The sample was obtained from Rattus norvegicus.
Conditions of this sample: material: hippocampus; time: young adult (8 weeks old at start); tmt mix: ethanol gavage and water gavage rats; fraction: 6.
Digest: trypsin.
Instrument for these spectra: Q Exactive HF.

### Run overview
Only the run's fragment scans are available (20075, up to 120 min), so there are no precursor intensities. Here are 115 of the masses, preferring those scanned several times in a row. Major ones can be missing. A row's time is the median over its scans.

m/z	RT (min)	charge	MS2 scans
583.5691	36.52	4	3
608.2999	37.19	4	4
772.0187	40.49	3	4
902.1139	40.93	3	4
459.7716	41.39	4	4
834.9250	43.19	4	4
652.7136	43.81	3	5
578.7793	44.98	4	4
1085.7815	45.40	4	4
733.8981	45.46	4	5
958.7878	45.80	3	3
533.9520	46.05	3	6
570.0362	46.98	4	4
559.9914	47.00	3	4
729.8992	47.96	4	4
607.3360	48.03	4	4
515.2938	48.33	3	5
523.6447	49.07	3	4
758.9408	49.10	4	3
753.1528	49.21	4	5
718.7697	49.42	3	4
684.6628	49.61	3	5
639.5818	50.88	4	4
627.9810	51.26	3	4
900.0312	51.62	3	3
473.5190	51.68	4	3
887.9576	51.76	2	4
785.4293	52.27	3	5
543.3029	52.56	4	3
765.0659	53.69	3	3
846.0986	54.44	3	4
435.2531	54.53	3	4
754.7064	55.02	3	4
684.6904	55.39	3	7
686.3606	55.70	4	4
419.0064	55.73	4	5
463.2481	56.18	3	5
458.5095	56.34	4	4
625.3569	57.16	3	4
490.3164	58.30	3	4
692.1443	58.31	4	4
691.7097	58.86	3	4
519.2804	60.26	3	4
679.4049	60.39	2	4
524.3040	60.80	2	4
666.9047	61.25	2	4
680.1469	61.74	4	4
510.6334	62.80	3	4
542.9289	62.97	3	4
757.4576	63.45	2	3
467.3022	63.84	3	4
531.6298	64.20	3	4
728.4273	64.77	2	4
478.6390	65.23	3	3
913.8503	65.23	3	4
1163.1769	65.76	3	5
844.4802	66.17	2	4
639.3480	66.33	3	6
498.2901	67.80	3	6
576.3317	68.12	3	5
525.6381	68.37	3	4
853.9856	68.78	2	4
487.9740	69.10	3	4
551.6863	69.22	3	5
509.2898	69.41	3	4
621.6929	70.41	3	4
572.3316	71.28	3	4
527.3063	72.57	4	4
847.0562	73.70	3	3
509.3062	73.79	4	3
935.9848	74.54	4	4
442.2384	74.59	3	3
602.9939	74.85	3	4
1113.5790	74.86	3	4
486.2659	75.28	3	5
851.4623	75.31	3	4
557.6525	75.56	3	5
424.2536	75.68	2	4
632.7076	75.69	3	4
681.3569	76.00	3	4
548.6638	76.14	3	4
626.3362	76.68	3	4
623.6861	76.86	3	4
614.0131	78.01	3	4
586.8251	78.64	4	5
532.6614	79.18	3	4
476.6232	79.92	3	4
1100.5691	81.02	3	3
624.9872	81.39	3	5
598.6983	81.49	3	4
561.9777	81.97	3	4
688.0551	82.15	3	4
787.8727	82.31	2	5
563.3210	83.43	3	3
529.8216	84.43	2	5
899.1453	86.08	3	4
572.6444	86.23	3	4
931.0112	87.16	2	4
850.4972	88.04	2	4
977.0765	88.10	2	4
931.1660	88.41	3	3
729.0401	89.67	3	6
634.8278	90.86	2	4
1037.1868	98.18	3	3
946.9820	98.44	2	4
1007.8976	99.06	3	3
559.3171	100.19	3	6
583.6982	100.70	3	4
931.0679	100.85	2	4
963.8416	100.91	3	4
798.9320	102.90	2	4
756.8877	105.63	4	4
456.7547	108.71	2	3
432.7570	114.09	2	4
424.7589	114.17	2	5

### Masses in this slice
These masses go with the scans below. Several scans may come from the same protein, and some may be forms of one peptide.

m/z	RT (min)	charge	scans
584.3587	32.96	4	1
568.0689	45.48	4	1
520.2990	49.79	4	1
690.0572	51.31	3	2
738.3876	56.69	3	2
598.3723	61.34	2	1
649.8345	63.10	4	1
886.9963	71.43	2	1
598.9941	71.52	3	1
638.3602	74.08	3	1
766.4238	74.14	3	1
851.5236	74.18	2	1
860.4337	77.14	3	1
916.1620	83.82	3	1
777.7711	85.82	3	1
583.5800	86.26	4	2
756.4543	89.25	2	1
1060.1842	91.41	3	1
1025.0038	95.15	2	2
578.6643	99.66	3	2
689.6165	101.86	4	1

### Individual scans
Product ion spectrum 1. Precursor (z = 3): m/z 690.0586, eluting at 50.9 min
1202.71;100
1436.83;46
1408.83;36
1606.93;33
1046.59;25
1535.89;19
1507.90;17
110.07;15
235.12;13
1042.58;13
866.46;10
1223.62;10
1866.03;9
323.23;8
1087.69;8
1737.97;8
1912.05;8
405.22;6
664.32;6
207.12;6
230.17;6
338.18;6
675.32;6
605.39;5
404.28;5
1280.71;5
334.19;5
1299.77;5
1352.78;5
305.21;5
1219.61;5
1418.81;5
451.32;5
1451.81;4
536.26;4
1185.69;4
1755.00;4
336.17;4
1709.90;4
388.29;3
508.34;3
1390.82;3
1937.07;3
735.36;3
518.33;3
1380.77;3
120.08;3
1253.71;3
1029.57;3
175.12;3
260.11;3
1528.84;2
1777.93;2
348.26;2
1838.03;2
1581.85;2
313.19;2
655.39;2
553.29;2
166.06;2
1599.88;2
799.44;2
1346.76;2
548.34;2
Matches:
1) (+304.21)-VNHK(+304.21)DPHVAMQAL	firm, 99%
Source protein: RCG55706 (Stam, A0A0G2K9W6)
Fragment assignments:
1202.71 b5
1436.83 b7
1408.83 a7
1606.93 b9
1535.89 b8
1507.90 a8
110.07 imm H
235.12 PH internal
866.46 y8
1866.03 b11
1087.69 b4
1737.97 b10
405.22 PHVA internal
664.32 PHVAMQ internal
207.12 PH-CO internal
404.28 b1
334.19 PHV internal
1299.77 b6
305.21 tag ion
1418.81 b7-H2O
536.26 PHVAM internal
1185.69 b5-NH3
1937.07 b12
518.33 b2
260.11 MQ internal
1838.03 a11
313.19 y3-H2O
655.39 b3
799.44 NHK(+304.21)D internal
548.34 K(+304.21)D internal

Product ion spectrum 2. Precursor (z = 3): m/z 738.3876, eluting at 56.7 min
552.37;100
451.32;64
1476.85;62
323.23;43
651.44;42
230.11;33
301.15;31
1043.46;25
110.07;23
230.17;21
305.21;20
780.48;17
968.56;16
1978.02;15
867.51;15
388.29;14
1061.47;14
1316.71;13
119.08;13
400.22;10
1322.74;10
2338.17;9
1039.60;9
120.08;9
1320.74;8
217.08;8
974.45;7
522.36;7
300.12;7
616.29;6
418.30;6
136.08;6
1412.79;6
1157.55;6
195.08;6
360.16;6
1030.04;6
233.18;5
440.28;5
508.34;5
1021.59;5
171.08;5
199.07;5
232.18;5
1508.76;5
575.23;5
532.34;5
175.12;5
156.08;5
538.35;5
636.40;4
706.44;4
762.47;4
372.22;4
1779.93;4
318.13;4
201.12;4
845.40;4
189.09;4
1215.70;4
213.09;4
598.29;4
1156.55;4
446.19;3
Matches:
1) TQAVSETQESLATSEVTK(+304.21)	firm, 99%
Source protein: Ankyrin 2 (Ank2, A0A0G2KAS9)
Fragment assignments:
552.37 y2
451.32 y1
651.44 y3
230.11 b2
301.15 b3
1043.46 b10-H2O
305.21 tag ion
780.48 y4
968.56 y6
867.51 y5
1061.47 b10
400.22 b4
1039.60 y7
217.08 SE internal
974.45 b9
300.12 SET-H2O internal
616.29 b6
1021.59 y7-H2O
171.08 TS-H2O internal
199.07 SE-H2O internal
762.47 y4-H2O
372.22 a4
318.13 SET internal
201.12 SL internal
845.40 b8
189.09 TS internal
213.09 b2-NH3
598.29 b6-H2O
1156.55 b11-H2O
446.19 SETQ internal

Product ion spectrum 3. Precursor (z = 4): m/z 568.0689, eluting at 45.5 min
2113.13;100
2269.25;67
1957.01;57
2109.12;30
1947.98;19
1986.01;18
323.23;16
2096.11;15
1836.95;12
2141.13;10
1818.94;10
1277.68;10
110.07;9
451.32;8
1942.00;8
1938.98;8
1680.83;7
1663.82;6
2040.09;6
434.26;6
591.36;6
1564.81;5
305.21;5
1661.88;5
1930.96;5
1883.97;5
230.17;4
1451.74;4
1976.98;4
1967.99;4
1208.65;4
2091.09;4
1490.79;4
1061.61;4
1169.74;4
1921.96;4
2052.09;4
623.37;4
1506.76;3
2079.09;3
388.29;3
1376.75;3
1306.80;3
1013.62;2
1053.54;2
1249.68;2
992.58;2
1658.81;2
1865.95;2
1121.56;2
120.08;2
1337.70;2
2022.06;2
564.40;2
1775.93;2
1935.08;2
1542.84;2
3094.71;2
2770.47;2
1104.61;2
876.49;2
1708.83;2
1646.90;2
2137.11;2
Matches:
1) (+304.21)-FRPLNESEVNRGDK(+304.21)	good, 90%
Source protein: Kinesin-1 heavy chain (Kif5b, Q2PQA9)
Fragment assignments:
2269.25 p
1818.94 b13
1277.68 b8
451.32 y1
591.36 b2-NH3
305.21 tag ion
1661.88 y12
1451.74 y10
1208.65 y8
1490.79 b10
1061.61 b6
623.37 y3
1376.75 b9
1249.68 a8
992.58 y6
120.08 imm F
1337.70 y9
876.49 y5-NH3
1646.90 b11

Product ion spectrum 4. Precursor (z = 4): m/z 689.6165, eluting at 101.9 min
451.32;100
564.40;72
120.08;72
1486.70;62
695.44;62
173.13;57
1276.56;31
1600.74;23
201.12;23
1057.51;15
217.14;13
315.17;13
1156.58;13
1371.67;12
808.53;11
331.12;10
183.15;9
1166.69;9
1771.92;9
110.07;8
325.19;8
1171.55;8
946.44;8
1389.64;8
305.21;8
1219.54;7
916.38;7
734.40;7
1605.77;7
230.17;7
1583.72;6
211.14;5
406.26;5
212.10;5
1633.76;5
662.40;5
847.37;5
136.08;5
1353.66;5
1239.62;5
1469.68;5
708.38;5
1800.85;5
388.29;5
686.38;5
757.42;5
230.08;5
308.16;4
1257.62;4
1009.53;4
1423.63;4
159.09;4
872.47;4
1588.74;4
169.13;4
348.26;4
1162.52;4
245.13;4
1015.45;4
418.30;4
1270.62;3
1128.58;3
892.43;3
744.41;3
Matches:
1) SINPLGGFVHYGEVTNDFIMLK(+304.21)	good, 90%
Source protein: Large ribosomal subunit protein uL3 (Rpl3, P21531)
Fragment assignments:
451.32 y1
564.40 y2
120.08 imm F
695.44 y3
173.13 a2
201.12 b2
217.14 IM-CO internal
315.17 b3
1371.67 b13
808.53 y4
331.12 TND internal
183.15 PL-CO internal
110.07 imm H
325.19 INP internal
305.21 tag ion
211.14 PL internal
212.10 NP internal
136.08 imm Y
1353.66 b13-H2O
1800.85 b17
757.42 y10²⁺
230.08 ND internal
245.13 IM internal

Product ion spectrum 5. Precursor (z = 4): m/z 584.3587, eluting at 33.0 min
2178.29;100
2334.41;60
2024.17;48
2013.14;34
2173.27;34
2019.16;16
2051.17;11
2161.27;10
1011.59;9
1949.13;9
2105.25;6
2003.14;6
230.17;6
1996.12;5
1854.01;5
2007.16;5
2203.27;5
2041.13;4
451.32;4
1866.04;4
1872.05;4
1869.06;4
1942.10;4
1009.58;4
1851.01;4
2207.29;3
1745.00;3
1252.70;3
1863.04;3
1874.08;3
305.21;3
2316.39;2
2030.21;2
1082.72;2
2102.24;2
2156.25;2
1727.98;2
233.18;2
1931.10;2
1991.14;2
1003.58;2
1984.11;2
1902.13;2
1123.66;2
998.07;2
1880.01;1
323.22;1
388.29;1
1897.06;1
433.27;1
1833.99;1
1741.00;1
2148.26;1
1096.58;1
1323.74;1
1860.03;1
Matches:
1) (+304.21)-QK(+304.21)EEEAQK(+304.21)K(+304.21)	good, 90%
Source protein: Protein FAM107B (Fam107b, Q5U4F3)
Fragment assignments:
2334.41 p
451.32 y1
1252.70 b5
305.21 tag ion
1082.72 y4
1902.13 y8
1123.66 b4
433.27 b1
1323.74 b6

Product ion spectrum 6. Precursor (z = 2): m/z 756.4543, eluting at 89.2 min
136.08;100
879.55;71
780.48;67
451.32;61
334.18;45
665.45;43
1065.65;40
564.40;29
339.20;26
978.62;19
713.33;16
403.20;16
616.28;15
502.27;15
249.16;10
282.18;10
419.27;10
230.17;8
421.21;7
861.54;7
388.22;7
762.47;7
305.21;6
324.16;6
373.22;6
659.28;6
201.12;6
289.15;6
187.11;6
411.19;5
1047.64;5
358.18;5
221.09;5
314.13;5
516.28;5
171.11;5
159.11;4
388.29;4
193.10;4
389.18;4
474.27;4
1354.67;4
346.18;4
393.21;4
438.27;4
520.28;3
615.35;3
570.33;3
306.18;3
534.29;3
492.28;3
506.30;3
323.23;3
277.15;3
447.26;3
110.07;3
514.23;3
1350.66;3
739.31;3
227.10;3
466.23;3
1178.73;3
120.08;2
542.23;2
Matches:
1) LGYISVVDTLK(+304.21)	firm, 99%
Source protein: Ankyrin 2 (Ank2, A0A0G2KAS9)
Fragment assignments:
136.08 imm Y
879.55 y5
780.48 y4
451.32 y1
334.18 b3
665.45 y3
1065.65 y7
564.40 y2
978.62 y6
249.16 YI-CO internal
419.27 a4
421.21 GYIS internal
861.54 y5-H2O
762.47 y4-H2O
305.21 tag ion
201.12 IS internal
187.11 SV internal
1047.64 y7-H2O
221.09 GY internal
516.28 b5-H2O
171.11 b2
159.11 SV-CO internal
193.10 GY-CO internal
615.35 b6-H2O
306.18 a3
534.29 b5
506.30 a5
277.15 YI internal
447.26 b4
1178.73 y8

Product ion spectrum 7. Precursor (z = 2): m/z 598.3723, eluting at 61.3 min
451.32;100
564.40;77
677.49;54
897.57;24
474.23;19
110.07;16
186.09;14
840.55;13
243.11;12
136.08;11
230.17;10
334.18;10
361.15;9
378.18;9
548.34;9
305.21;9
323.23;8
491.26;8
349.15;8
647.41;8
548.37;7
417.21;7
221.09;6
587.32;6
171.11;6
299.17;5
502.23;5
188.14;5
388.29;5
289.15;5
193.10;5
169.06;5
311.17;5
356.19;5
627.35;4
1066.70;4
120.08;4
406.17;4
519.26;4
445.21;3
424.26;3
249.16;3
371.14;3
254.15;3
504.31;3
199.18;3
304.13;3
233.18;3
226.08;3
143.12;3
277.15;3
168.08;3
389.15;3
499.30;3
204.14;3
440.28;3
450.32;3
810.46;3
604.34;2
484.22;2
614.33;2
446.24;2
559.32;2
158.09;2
Matches:
1) IGQGYLIK(+304.21)	firm, 99%
Source protein: Large ribosomal subunit protein uL3 (Rpl3, P21531)
Fragment assignments:
451.32 y1
564.40 y2
677.49 y3
897.57 y5
186.09 GQ internal
840.55 y4
243.11 GQG internal
136.08 imm Y
334.18 GYL internal
305.21 tag ion
491.26 a5
349.15 QGY internal
221.09 GY internal
171.11 b2
299.17 b3
502.23 b5-NH3
193.10 GY-CO internal
356.19 b4
406.17 GQGY internal
519.26 b5
249.16 YL-CO internal
143.12 a2
277.15 YL internal
614.33 b6-H2O
158.09 GQ-CO internal

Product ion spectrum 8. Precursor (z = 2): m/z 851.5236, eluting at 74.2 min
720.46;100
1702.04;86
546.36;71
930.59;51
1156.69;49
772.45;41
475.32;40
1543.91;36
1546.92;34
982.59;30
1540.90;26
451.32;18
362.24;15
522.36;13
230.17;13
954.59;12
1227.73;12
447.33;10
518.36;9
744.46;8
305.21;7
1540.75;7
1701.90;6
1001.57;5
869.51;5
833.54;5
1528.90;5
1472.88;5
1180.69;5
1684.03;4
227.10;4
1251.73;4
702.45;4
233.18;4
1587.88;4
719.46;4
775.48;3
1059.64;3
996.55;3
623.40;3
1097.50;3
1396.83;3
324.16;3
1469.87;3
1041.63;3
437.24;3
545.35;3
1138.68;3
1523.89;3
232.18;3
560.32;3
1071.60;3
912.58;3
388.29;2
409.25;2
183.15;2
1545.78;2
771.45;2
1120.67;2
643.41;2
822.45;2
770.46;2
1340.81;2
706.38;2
Matches:
1) (+304.21)-GLAPEPLPTAK(+304.21)	firm, 99%
Source protein: Ankyrin 2 (Ank2, A0A0G2KAS9)
Fragment assignments:
720.46 y4
1702.04 p
546.36 b3
930.59 y6
1156.69 y8
772.45 b5
475.32 b2
982.59 b7
451.32 y1
362.24 b1
522.36 y2
954.59 a7
1227.73 y9
447.33 a2
518.36 a3
744.46 a5
305.21 tag ion
869.51 b6
833.54 y5
1180.69 b9
227.10 PE internal
1251.73 b10
702.45 y4-H2O
1059.64 y7
623.40 y3
324.16 PEP internal
1041.63 y7-H2O
437.24 PEPL internal
1138.68 y8-H2O
912.58 y6-H2O
409.25 PLPT internal
643.41 b4
1340.81 y10

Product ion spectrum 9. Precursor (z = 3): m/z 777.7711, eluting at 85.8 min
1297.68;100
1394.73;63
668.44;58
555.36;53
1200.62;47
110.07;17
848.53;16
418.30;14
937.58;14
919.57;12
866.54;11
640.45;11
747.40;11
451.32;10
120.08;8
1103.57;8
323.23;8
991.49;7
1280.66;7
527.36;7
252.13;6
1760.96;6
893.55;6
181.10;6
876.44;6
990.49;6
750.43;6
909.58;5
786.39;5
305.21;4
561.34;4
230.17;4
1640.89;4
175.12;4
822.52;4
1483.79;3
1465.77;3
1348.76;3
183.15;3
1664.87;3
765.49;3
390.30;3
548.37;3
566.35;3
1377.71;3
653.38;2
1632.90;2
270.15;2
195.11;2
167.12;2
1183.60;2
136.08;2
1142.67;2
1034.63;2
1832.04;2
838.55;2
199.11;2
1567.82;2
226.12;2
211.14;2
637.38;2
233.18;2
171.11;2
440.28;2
Matches:
1) (+304.21)-LHLPTAPPPLNEGESLVSR	firm, 99%
Source protein: Ankyrin 2 (Ank2, A0A0G2KAS9)
Fragment assignments:
1297.68 y12
1394.73 y13
668.44 b3
555.36 b2
1200.62 y11
110.07 imm H
848.53 b5-H2O
418.30 b1
937.58 b6
919.57 b6-H2O
866.54 b5
640.45 a3
747.40 y7
1103.57 y10
1280.66 y12-NH3
527.36 a2
252.13 PTA-H2O internal
181.10 PT-H2O internal
876.44 y8
990.49 y9
909.58 a6
305.21 tag ion
561.34 y5
175.12 y1
1465.77 y14
183.15 LP-CO internal
765.49 b4
390.30 a1
566.35 b8²⁺
1377.71 y13-NH3
270.15 PTA internal
195.11 PP internal
167.12 PP-CO internal
1183.60 y11-NH3
1034.63 b7
838.55 a5
199.11 PT internal
211.14 LP internal
171.11 PT-CO internal

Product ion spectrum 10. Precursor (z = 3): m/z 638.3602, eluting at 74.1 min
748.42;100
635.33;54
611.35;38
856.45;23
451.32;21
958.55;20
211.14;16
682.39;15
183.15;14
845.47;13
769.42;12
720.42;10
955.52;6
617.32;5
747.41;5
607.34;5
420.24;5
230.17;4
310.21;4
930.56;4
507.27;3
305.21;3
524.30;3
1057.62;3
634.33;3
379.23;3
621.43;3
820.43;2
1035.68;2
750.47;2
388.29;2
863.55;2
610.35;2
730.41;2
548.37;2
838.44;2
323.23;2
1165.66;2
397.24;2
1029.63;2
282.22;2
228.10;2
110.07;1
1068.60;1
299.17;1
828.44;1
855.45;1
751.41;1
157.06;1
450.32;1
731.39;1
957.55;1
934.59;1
Matches:
1) (+304.21)-DSQLPLVSSAC(+57.02)K(+304.21)	firm, 99%
Source protein: Ankyrin 2 (Ank2, A0A0G2KAS9)
Fragment assignments:
748.42 b4
635.33 b3
611.35 y2
856.45 y5
451.32 y1
958.55 b6
211.14 LP internal
682.39 y3
183.15 LP-CO internal
845.47 b5
769.42 y4
720.42 a4
955.52 y6
617.32 b3-H2O
747.41 y11²⁺
607.34 a3
420.24 b1
310.21 PLV internal
930.56 a6
507.27 b2
305.21 tag ion
1057.62 b7
730.41 b4-H2O
838.44 y5-H2O
1165.66 y8
397.24 PLVS internal
1029.63 a7
1068.60 y7
828.44 b5-NH3
751.41 y4-H2O
731.39 b4-NH3

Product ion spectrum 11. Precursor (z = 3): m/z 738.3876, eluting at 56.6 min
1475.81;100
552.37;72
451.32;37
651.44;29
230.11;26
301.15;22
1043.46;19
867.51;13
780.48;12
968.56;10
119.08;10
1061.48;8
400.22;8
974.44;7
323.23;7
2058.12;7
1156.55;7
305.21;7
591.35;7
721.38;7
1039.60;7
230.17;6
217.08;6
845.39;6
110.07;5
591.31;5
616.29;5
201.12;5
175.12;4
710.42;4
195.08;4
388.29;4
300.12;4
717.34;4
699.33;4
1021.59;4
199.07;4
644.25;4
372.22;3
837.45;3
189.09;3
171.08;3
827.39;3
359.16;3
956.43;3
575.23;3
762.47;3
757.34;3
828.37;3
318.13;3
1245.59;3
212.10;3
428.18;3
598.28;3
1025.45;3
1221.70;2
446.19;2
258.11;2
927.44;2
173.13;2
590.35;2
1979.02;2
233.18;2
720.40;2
The same precursor as scan 2 and at about the same time. Shared peaks include that scan's b10, y1, y2, y3, y4, y5, y6 and y7.
Matches:
1) TQAVSETQESLATSEVTK(+304.21)	firm, 99%
Source protein: Ankyrin 2 (Ank2, A0A0G2KAS9)
Fragment assignments:
552.37 y2
451.32 y1
651.44 y3
230.11 b2
301.15 b3
1043.46 b10-H2O
867.51 y5
780.48 y4
968.56 y6
1061.48 b10
400.22 b4
974.44 b9
1156.55 b11-H2O
305.21 tag ion
1039.60 y7
217.08 SE internal
845.39 b8
616.29 b6
201.12 SL internal
300.12 SET-H2O internal
717.34 b7
699.33 b7-H2O
1021.59 y7-H2O
199.07 SE-H2O internal
372.22 a4
189.09 TS internal
171.08 TS-H2O internal
827.39 b8-H2O
359.16 ETQ internal
956.43 b9-H2O
762.47 y4-H2O
828.37 b8-NH3
318.13 SET internal
1245.59 b12
212.10 b2-H2O
598.28 b6-H2O
1221.70 y9-H2O
446.19 SETQ internal
258.11 QE internal
173.13 SL-CO internal

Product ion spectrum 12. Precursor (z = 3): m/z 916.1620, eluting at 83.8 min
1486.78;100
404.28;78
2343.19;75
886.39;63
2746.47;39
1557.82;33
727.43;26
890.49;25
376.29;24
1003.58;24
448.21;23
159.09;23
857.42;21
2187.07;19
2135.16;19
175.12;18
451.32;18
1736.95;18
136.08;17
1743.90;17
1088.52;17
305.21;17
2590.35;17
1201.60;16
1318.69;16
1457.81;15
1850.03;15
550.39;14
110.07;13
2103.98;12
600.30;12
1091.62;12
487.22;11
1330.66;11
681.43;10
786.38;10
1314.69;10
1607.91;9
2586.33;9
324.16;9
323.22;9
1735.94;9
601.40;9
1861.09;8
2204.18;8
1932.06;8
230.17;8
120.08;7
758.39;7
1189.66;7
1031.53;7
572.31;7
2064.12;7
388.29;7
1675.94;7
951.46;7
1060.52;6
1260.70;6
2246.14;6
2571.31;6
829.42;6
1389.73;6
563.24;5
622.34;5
Matches:
1) (+304.21)-VPPEYLWAPAK(+304.21)PPEDASDR	firm, 99%
Source protein: Selenoprotein M (Selenom, A0A0G2JZZ4)
Fragment assignments:
1486.78 y11
404.28 b1
2343.19 y18
886.39 y8
2746.47 p
1557.82 y12
727.43 b4
890.49 b5
376.29 a1
1003.58 b6
448.21 y4
159.09 imm W
175.12 y1
136.08 imm Y
1743.90 y13
305.21 tag ion
1318.69 y9
600.30 PPEYL internal
487.22 PPEY internal
786.38 PPEYLW internal
324.16 PPE internal
601.40 PAK(+304.21) internal
1861.09 b11
1189.66 b7
1260.70 b8
2246.14 y17
1389.73 y10
563.24 y5

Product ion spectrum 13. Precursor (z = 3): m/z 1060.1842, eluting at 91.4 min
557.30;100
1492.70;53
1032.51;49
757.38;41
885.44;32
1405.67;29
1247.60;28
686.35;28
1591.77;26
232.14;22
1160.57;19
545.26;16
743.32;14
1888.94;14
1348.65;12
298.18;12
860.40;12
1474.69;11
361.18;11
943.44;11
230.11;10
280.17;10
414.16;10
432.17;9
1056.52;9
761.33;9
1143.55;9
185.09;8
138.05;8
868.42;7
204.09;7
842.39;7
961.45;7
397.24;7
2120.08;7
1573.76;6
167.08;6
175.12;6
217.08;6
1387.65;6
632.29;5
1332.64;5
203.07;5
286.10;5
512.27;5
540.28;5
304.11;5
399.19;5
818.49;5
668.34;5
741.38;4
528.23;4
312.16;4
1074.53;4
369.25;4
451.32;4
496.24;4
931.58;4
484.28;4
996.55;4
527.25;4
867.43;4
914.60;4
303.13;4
Matches:
1) SDTQLSEVTLSEPSIVSGTSQFQAEPVEGR	firm, 99%
Source protein: Ankyrin 2 (Ank2, A0A0G2KAS9)
Fragment assignments:
557.30 y5
1492.70 y14
1032.51 y9
757.38 y7
885.44 y8
1405.67 y13
1247.60 y11
686.35 y6
1591.77 y15
232.14 y2
1160.57 y10
545.26 b5
743.32 b7-H2O
1888.94 y18
1348.65 y12
298.18 PSI internal
860.40 b8
1474.69 b14
361.18 y3
943.44 b9-H2O
230.11 TQ internal
280.17 PSI-H2O internal
414.16 b4-H2O
432.17 b4
1056.52 b10-H2O
761.33 b7
1143.55 b11-H2O
185.09 PS internal
868.42 y8-NH3
842.39 b8-H2O
961.45 b9
397.24 PSIV internal
1573.76 y15-H2O
167.08 PS-H2O internal
175.12 y1
217.08 DT internal
1387.65 b13
632.29 b6
203.07 b2
286.10 b3-H2O
540.28 y5-NH3
304.11 b3
668.34 y6-H2O
528.23 b5-NH3
1074.53 b10
484.28 PSIVS internal
527.25 b5-H2O
867.43 y8-H2O

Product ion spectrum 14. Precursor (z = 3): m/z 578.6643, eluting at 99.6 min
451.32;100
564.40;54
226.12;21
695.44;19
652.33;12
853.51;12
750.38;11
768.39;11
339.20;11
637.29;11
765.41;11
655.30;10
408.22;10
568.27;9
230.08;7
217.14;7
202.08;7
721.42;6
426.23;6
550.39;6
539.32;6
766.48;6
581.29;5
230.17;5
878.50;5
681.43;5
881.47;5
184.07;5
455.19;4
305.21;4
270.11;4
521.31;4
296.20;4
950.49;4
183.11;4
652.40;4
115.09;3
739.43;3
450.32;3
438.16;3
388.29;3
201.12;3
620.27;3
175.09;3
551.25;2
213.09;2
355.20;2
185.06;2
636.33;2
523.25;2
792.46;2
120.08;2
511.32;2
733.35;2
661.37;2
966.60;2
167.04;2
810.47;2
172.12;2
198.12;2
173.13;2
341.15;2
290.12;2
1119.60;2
Matches:
1) NDPQLSLISAMIK(+304.21)	firm, 99%
Source protein: RCG55706 (Stam, A0A0G2K9W6)
Fragment assignments:
451.32 y1
564.40 y2
226.12 PQ internal
695.44 y3
853.51 y5
750.38 b7-H2O
768.39 b7
339.20 PQL internal
637.29 b6-H2O
655.30 b6
568.27 b5
230.08 b2
202.08 a2
426.23 PQLS internal
539.32 PQLSL internal
766.48 y4
881.47 b8
455.19 b4
305.21 tag ion
950.49 b9-H2O
183.11 LS-H2O internal
652.40 PQLSLI internal
438.16 b4-NH3
201.12 LS internal
551.25 b5-NH3
213.09 DP internal
966.60 y6
810.47 y12²⁺
198.12 PQ-CO internal
173.13 LS-CO internal
341.15 DPQ internal
290.12 SAM internal

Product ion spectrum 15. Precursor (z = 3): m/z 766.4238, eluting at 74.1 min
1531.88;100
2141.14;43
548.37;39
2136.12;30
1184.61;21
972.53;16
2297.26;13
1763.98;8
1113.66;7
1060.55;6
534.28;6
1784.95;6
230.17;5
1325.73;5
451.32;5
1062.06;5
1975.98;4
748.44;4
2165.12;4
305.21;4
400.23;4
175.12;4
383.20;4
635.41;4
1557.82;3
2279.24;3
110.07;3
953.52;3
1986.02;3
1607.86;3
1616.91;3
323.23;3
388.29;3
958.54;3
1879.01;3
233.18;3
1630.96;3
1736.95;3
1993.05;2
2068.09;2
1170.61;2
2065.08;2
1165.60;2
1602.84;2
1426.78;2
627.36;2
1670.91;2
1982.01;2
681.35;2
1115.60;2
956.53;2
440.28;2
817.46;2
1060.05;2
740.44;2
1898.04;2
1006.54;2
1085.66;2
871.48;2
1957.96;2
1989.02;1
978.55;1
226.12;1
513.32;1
Matches:
1) (+304.21)-NDFK(+304.21)PDTMINLPQR	firm, 99%
Source protein: RIKEN cDNA D430041D05 gene like (G2, A0A8I6GJS5)
Fragment assignments:
1184.61 y10
972.53 y8
2297.26 p
1763.98 y12
1113.66 b4
534.28 b2
1784.95 b10
1325.73 b6
305.21 tag ion
400.23 y3
175.12 y1
383.20 y3-NH3
1557.82 b8
1616.91 y11
1879.01 y13
1426.78 b7
627.36 y5
1670.91 b9
681.35 b3
740.44 y6
1898.04 b11
1085.66 a4
871.48 y7
513.32 y4

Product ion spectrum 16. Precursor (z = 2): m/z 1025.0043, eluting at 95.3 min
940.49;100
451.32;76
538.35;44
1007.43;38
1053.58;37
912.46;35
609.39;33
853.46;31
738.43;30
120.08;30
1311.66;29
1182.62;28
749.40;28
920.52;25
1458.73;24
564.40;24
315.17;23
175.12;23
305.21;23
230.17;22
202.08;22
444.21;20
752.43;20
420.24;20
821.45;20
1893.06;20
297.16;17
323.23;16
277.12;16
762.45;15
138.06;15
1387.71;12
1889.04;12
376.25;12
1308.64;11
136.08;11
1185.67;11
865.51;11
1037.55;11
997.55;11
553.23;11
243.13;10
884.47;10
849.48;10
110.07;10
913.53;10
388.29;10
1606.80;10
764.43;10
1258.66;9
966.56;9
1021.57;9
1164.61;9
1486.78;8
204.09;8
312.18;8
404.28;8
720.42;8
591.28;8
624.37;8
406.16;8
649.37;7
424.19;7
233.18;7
Matches:
1) NSIEFFEEISDEASK(+304.21)	firm, 99%
Source protein: Ankyrin 2 (Ank2, A0A0G2KAS9)
Fragment assignments:
940.49 y6
451.32 y1
538.35 y2
1053.58 y7
609.39 y3
853.46 y5
738.43 y4
120.08 imm F
1311.66 y9
1182.62 y8
1458.73 y10
315.17 b3
305.21 tag ion
202.08 b2
444.21 b4
297.16 b3-H2O
277.12 EF internal
553.23 EFFE internal
243.13 IE internal
1164.61 y8-H2O
720.42 y4-H2O
591.28 b5
406.16 FEE internal
424.19 EFF internal

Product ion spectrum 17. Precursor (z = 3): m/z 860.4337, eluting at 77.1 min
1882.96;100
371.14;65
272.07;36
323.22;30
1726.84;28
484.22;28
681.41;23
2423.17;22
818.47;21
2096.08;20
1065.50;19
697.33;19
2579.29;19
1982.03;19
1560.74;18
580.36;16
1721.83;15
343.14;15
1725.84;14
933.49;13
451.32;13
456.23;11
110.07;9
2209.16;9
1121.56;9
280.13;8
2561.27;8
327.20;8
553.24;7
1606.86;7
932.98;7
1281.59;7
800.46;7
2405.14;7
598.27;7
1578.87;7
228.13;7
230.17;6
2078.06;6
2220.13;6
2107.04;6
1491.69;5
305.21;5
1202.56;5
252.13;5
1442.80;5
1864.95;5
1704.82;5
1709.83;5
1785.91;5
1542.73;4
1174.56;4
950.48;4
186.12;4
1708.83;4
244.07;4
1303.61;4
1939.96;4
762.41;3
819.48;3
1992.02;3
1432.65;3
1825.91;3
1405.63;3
Matches:
1) (+304.21)-QC(+57.02)VIN(-17.03)VPSLC(+57.02)GMDHTEK(+304.21)	speculative, 20%
2) (+304.21)-Q(-17.03)C(+57.02)VINVPSLC(+57.02)GMDHTEK(+304.21)	speculative, 15%
Positional isomers that this scan does not fully resolve.
Source protein: Protein kinase C alpha type (Prkca, P05696), if the peptide is right
Fragment assignments (top candidate):
681.41 y3
818.47 y4
1065.50 y16-NH3²⁺
2579.29 p
1560.74 y11-H2O
580.36 y2
933.49 y5
451.32 y1
110.07 imm H
1121.56 y7
1281.59 y8
800.46 y4-H2O
305.21 tag ion

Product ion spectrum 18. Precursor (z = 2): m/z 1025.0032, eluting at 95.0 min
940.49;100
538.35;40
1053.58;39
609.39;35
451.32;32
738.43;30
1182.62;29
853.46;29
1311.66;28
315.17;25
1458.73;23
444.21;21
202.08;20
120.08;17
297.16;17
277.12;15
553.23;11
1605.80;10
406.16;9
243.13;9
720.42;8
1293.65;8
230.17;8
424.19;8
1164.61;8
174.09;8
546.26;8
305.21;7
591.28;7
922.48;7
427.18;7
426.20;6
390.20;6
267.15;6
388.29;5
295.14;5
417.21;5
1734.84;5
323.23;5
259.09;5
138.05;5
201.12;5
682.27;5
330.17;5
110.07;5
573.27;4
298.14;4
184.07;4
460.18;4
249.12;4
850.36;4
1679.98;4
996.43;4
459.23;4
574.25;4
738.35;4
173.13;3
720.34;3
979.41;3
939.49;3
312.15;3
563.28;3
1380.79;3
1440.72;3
Same precursor as scan 16 and at about the same time. Shared peaks include that scan's y3, y4, y5, y6, y7, y8, y9 and y10.
Matches:
1) NSIEFFEEISDEASK(+304.21)	firm, 99%
Source protein: Ankyrin 2 (Ank2, A0A0G2KAS9)
Fragment assignments:
940.49 y6
538.35 y2
1053.58 y7
609.39 y3
451.32 y1
738.43 y4
1182.62 y8
853.46 y5
1311.66 y9
315.17 b3
1458.73 y10
444.21 b4
202.08 b2
120.08 imm F
297.16 b3-H2O
277.12 EF internal
553.23 EFFE internal
1605.80 y11
406.16 FEE internal
243.13 IE internal
720.42 y4-H2O
1293.65 y9-H2O
424.19 EFF internal
1164.61 y8-H2O
174.09 a2
305.21 tag ion
591.28 b5
922.48 y6-H2O
427.18 b4-NH3
426.20 b4-H2O
390.20 IEF internal
267.15 FF-CO internal
295.14 FF internal
1734.84 y12
259.09 EE internal
201.12 SI internal
330.17 SIE internal
573.27 b5-H2O
298.14 b3-NH3
184.07 b2-H2O
249.12 EF-CO internal
850.36 b7-NH3
996.43 b8
574.25 b5-NH3
738.35 b6
173.13 SI-CO internal
720.34 b6-H2O
979.41 b8-NH3
312.15 SIE-H2O internal
563.28 a5
1440.72 y10-H2O

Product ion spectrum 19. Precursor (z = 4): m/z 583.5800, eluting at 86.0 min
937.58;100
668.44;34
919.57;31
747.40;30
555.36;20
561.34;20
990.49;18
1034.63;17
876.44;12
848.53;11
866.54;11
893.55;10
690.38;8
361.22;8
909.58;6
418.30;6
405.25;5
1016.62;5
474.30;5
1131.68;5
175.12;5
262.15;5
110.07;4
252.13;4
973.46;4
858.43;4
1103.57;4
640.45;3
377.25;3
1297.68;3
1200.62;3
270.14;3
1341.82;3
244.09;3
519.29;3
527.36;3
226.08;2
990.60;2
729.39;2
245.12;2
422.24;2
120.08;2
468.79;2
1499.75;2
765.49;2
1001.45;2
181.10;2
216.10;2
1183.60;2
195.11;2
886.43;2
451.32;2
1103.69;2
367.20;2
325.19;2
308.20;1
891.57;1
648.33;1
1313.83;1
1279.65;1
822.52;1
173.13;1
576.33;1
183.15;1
Same neutral mass as scan 9, in a different charge state and at about the same time. Shared peaks include scan 9's y1, y5, y7, y8, y9, y10, y11 and y12.
Matches:
1) (+304.21)-LHLPTAPPPLNEGESLVSR	firm, 99%
Source protein: Ankyrin 2 (Ank2, A0A0G2KAS9)
Fragment assignments:
937.58 b6
668.44 b3
919.57 b6-H2O
747.40 y7
555.36 b2
561.34 y5
990.49 y9
1034.63 b7
876.44 y8
848.53 b5-H2O
866.54 b5
690.38 y6
361.22 y3
909.58 a6
418.30 b1
405.25 PPPL internal
1016.62 b7-H2O
474.30 y4
1131.68 b8
175.12 y1
262.15 y2
110.07 imm H
252.13 PTA-H2O internal
973.46 y9-NH3
858.43 y8-H2O
1103.57 y10
640.45 a3
1297.68 y12
1200.62 y11
270.14 PTA internal
1341.82 b10
244.09 NE internal
519.29 PPPLN internal
527.36 a2
226.08 NE-H2O internal
729.39 y7-H2O
245.12 y2-NH3
422.24 PPLN internal
765.49 b4
216.10 NE-CO internal
1183.60 y11-NH3
195.11 PP internal
1103.69 a8
367.20 PTAP internal
325.19 PLN internal
308.20 PPL internal
648.33 PPPLNE internal
1313.83 a10

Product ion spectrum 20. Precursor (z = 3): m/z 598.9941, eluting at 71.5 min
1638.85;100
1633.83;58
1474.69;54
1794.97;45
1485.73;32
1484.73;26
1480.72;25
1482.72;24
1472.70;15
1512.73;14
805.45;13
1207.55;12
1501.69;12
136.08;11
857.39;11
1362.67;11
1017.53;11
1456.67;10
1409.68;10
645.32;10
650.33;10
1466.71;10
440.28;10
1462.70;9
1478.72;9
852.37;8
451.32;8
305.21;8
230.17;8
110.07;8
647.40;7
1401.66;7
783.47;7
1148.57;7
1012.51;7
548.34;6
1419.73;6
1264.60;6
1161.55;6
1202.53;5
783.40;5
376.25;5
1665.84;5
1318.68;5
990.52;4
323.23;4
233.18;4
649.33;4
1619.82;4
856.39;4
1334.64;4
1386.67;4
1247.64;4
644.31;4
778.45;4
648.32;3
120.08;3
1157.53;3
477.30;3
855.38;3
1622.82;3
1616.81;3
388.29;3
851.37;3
Matches:
1) (+304.21)-ATAVMPDGQFK(+304.21) and a sodium ion in place of a proton (+21.982 Da), position not fixed by the fragments	tentative, 40%
Source protein: Peroxiredoxin-1 (Prdx1, Q63716), if the peptide is right
Fragment assignments:
1794.97 p
1017.53 y6
451.32 y1
305.21 tag ion
647.40 b4
783.47 y4
1148.57 y7
1012.51 b7
548.34 b3
1419.73 y10
376.25 b1
1318.68 y9
1247.64 y8
778.45 b5
120.08 imm F
477.30 b2

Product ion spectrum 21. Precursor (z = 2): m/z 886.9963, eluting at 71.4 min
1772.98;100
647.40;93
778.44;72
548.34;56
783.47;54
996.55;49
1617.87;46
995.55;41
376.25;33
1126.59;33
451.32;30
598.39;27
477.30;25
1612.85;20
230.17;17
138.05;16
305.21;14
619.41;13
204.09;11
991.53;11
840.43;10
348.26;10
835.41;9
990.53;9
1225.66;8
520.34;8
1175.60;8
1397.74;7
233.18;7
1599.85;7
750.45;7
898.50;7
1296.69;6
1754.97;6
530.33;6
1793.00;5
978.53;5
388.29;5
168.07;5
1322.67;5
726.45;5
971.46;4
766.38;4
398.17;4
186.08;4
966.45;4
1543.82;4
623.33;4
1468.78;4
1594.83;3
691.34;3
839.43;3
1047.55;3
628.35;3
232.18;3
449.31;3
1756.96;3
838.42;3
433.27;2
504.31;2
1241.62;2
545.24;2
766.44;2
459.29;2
Matches:
1) (+304.21)-ATAVMPDGQFK(+304.21)	firm, 99%
Source protein: Peroxiredoxin-1 (Prdx1, Q63716)
Fragment assignments:
1772.98 p
647.40 b4
778.44 b5
548.34 b3
783.47 y4
996.55 y6+i
995.55 y6
376.25 b1
1126.59 y7
451.32 y1
598.39 y2
477.30 b2
305.21 tag ion
619.41 a4
991.53 b7+i
348.26 a1
990.53 b7
1225.66 y8
520.34 a3
1175.60 b9
1397.74 y10
750.45 a5
898.50 y5
1296.69 y9
530.33 b3-H2O
978.53 y6-NH3
1322.67 b10
726.45 y3
398.17 PDGQ internal
1047.55 b8
449.31 a2
545.24 PDGQF internal
766.44 y4-NH3
459.29 b2-H2O

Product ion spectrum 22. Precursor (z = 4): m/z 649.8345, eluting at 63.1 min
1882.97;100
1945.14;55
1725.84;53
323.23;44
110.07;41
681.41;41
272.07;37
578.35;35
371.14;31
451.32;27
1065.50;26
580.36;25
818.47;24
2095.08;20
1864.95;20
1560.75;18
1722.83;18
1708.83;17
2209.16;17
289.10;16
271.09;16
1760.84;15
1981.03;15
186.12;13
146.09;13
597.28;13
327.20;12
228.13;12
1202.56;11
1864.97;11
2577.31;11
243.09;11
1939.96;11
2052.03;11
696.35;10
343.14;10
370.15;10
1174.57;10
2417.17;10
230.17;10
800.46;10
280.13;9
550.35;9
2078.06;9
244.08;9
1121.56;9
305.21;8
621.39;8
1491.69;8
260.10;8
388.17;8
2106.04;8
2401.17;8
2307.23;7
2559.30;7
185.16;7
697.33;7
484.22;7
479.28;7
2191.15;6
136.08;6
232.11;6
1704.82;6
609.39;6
Matches:
1) (+304.21)-QC(+57.02)VINVPSLC(+57.02)GMDHTEK(+304.21)	good, 90%
Source protein: Protein kinase C alpha type (Prkca, P05696)
Fragment assignments:
110.07 imm H
681.41 y3
451.32 y1
580.36 y2
818.47 y4
1560.75 y11-H2O
1760.84 b13-H2O
800.46 y4-H2O
1121.56 y7
305.21 tag ion

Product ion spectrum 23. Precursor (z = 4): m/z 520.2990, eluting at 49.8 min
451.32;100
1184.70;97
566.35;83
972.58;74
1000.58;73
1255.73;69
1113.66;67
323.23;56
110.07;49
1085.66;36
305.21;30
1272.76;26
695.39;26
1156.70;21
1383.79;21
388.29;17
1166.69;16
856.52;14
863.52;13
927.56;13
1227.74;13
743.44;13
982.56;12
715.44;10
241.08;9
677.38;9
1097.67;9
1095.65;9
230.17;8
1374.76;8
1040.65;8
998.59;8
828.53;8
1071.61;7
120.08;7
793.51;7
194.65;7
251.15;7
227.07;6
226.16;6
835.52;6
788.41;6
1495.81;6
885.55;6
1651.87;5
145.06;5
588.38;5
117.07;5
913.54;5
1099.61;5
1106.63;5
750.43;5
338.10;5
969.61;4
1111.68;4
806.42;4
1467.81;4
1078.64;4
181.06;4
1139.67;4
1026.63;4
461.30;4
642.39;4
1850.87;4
Matches:
1) (+304.21)-SGLTSLHLAAQEDK(+304.21)	firm, 99%
Source protein: Ankyrin 2 (Ank2, A0A0G2KAS9)
Fragment assignments:
451.32 y1
1184.70 b9
566.35 y2
972.58 a7
1000.58 b7
1255.73 b10
1113.66 b8
110.07 imm H
1085.66 a8
305.21 tag ion
695.39 y3
1156.70 a9
1383.79 b11
1166.69 b9-H2O
863.52 b6
1227.74 a10
982.56 b7-H2O
677.38 y3-H2O
1095.65 b8-H2O
251.15 LH internal
226.16 y1²⁺
835.52 a6
1495.81 b12-NH3
750.43 b5
806.42 y4-NH3

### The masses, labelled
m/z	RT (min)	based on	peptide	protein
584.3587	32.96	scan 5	(+304.21)-QK(+304.21)EEEAQK(+304.21)K(+304.21)	Fam107b
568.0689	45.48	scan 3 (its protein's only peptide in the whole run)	(+304.21)-FRPLNESEVNRGDK(+304.21)	Kif5b (rests on one peptide)
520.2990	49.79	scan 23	(+304.21)-SGLTSLHLAAQEDK(+304.21)	Ank2
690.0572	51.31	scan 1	(+304.21)-VNHK(+304.21)DPHVAMQAL	Stam
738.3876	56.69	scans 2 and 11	TQAVSETQESLATSEVTK(+304.21)	Ank2
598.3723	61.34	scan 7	IGQGYLIK(+304.21)	Rpl3
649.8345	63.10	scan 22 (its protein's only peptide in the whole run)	(+304.21)-QC(+57.02)VINVPSLC(+57.02)GMDHTEK(+304.21)	Prkca (rests on one peptide)
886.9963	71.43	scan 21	(+304.21)-ATAVMPDGQFK(+304.21)	Prdx1
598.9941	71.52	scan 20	(+304.21)-ATAVMPDGQFK(+304.21) and a sodium ion in place of a proton (+21.982 Da), position not fixed by the fragments (only a guess)	Prdx1, if the peptide is right
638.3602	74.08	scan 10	(+304.21)-DSQLPLVSSAC(+57.02)K(+304.21)	Ank2
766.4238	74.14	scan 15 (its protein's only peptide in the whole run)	(+304.21)-NDFK(+304.21)PDTMINLPQR	RIKEN cDNA D430041D05 gene like (A0A8I6GJS5) (rests on one peptide)
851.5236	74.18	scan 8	(+304.21)-GLAPEPLPTAK(+304.21)	Ank2
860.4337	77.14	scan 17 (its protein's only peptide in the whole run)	(+304.21)-QC(+57.02)VIN(-17.03)VPSLC(+57.02)GMDHTEK(+304.21) (only a guess)	Prkca, if the peptide is right (rests on one peptide)
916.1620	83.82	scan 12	(+304.21)-VPPEYLWAPAK(+304.21)PPEDASDR	Selenom
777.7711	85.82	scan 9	(+304.21)-LHLPTAPPPLNEGESLVSR	Ank2
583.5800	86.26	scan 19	(+304.21)-LHLPTAPPPLNEGESLVSR	Ank2
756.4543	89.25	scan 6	LGYISVVDTLK(+304.21)	Ank2
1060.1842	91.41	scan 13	SDTQLSEVTLSEPSIVSGTSQFQAEPVEGR	Ank2
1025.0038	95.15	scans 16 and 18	NSIEFFEEISDEASK(+304.21)	Ank2
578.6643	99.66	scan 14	NDPQLSLISAMIK(+304.21)	Stam
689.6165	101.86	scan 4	SINPLGGFVHYGEVTNDFIMLK(+304.21)	Rpl3

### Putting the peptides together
- Scans 1 and 14: 2 peptides of RCG55706 (Stam, A0A0G2K9W6). These scans cover residues 54-66 and 121-133 of its 547 residues.
- Scans 2, 6, 8, 9, 10, 11, 13, 16, 18, 19 and 23: 8 peptides of Ankyrin 2 (Ank2, A0A0G2KAS9). These scans cover residues 709-722, 819-829, 1059-1077, 1757-1767, 2363-2392, 3480-3494 and 3942-3971 of its 4013 residues.
- Scans 4 and 7: 2 peptides of Large ribosomal subunit protein uL3 (Rpl3, P21531). These scans cover residues 287-294 and 313-334 of its 403 residues.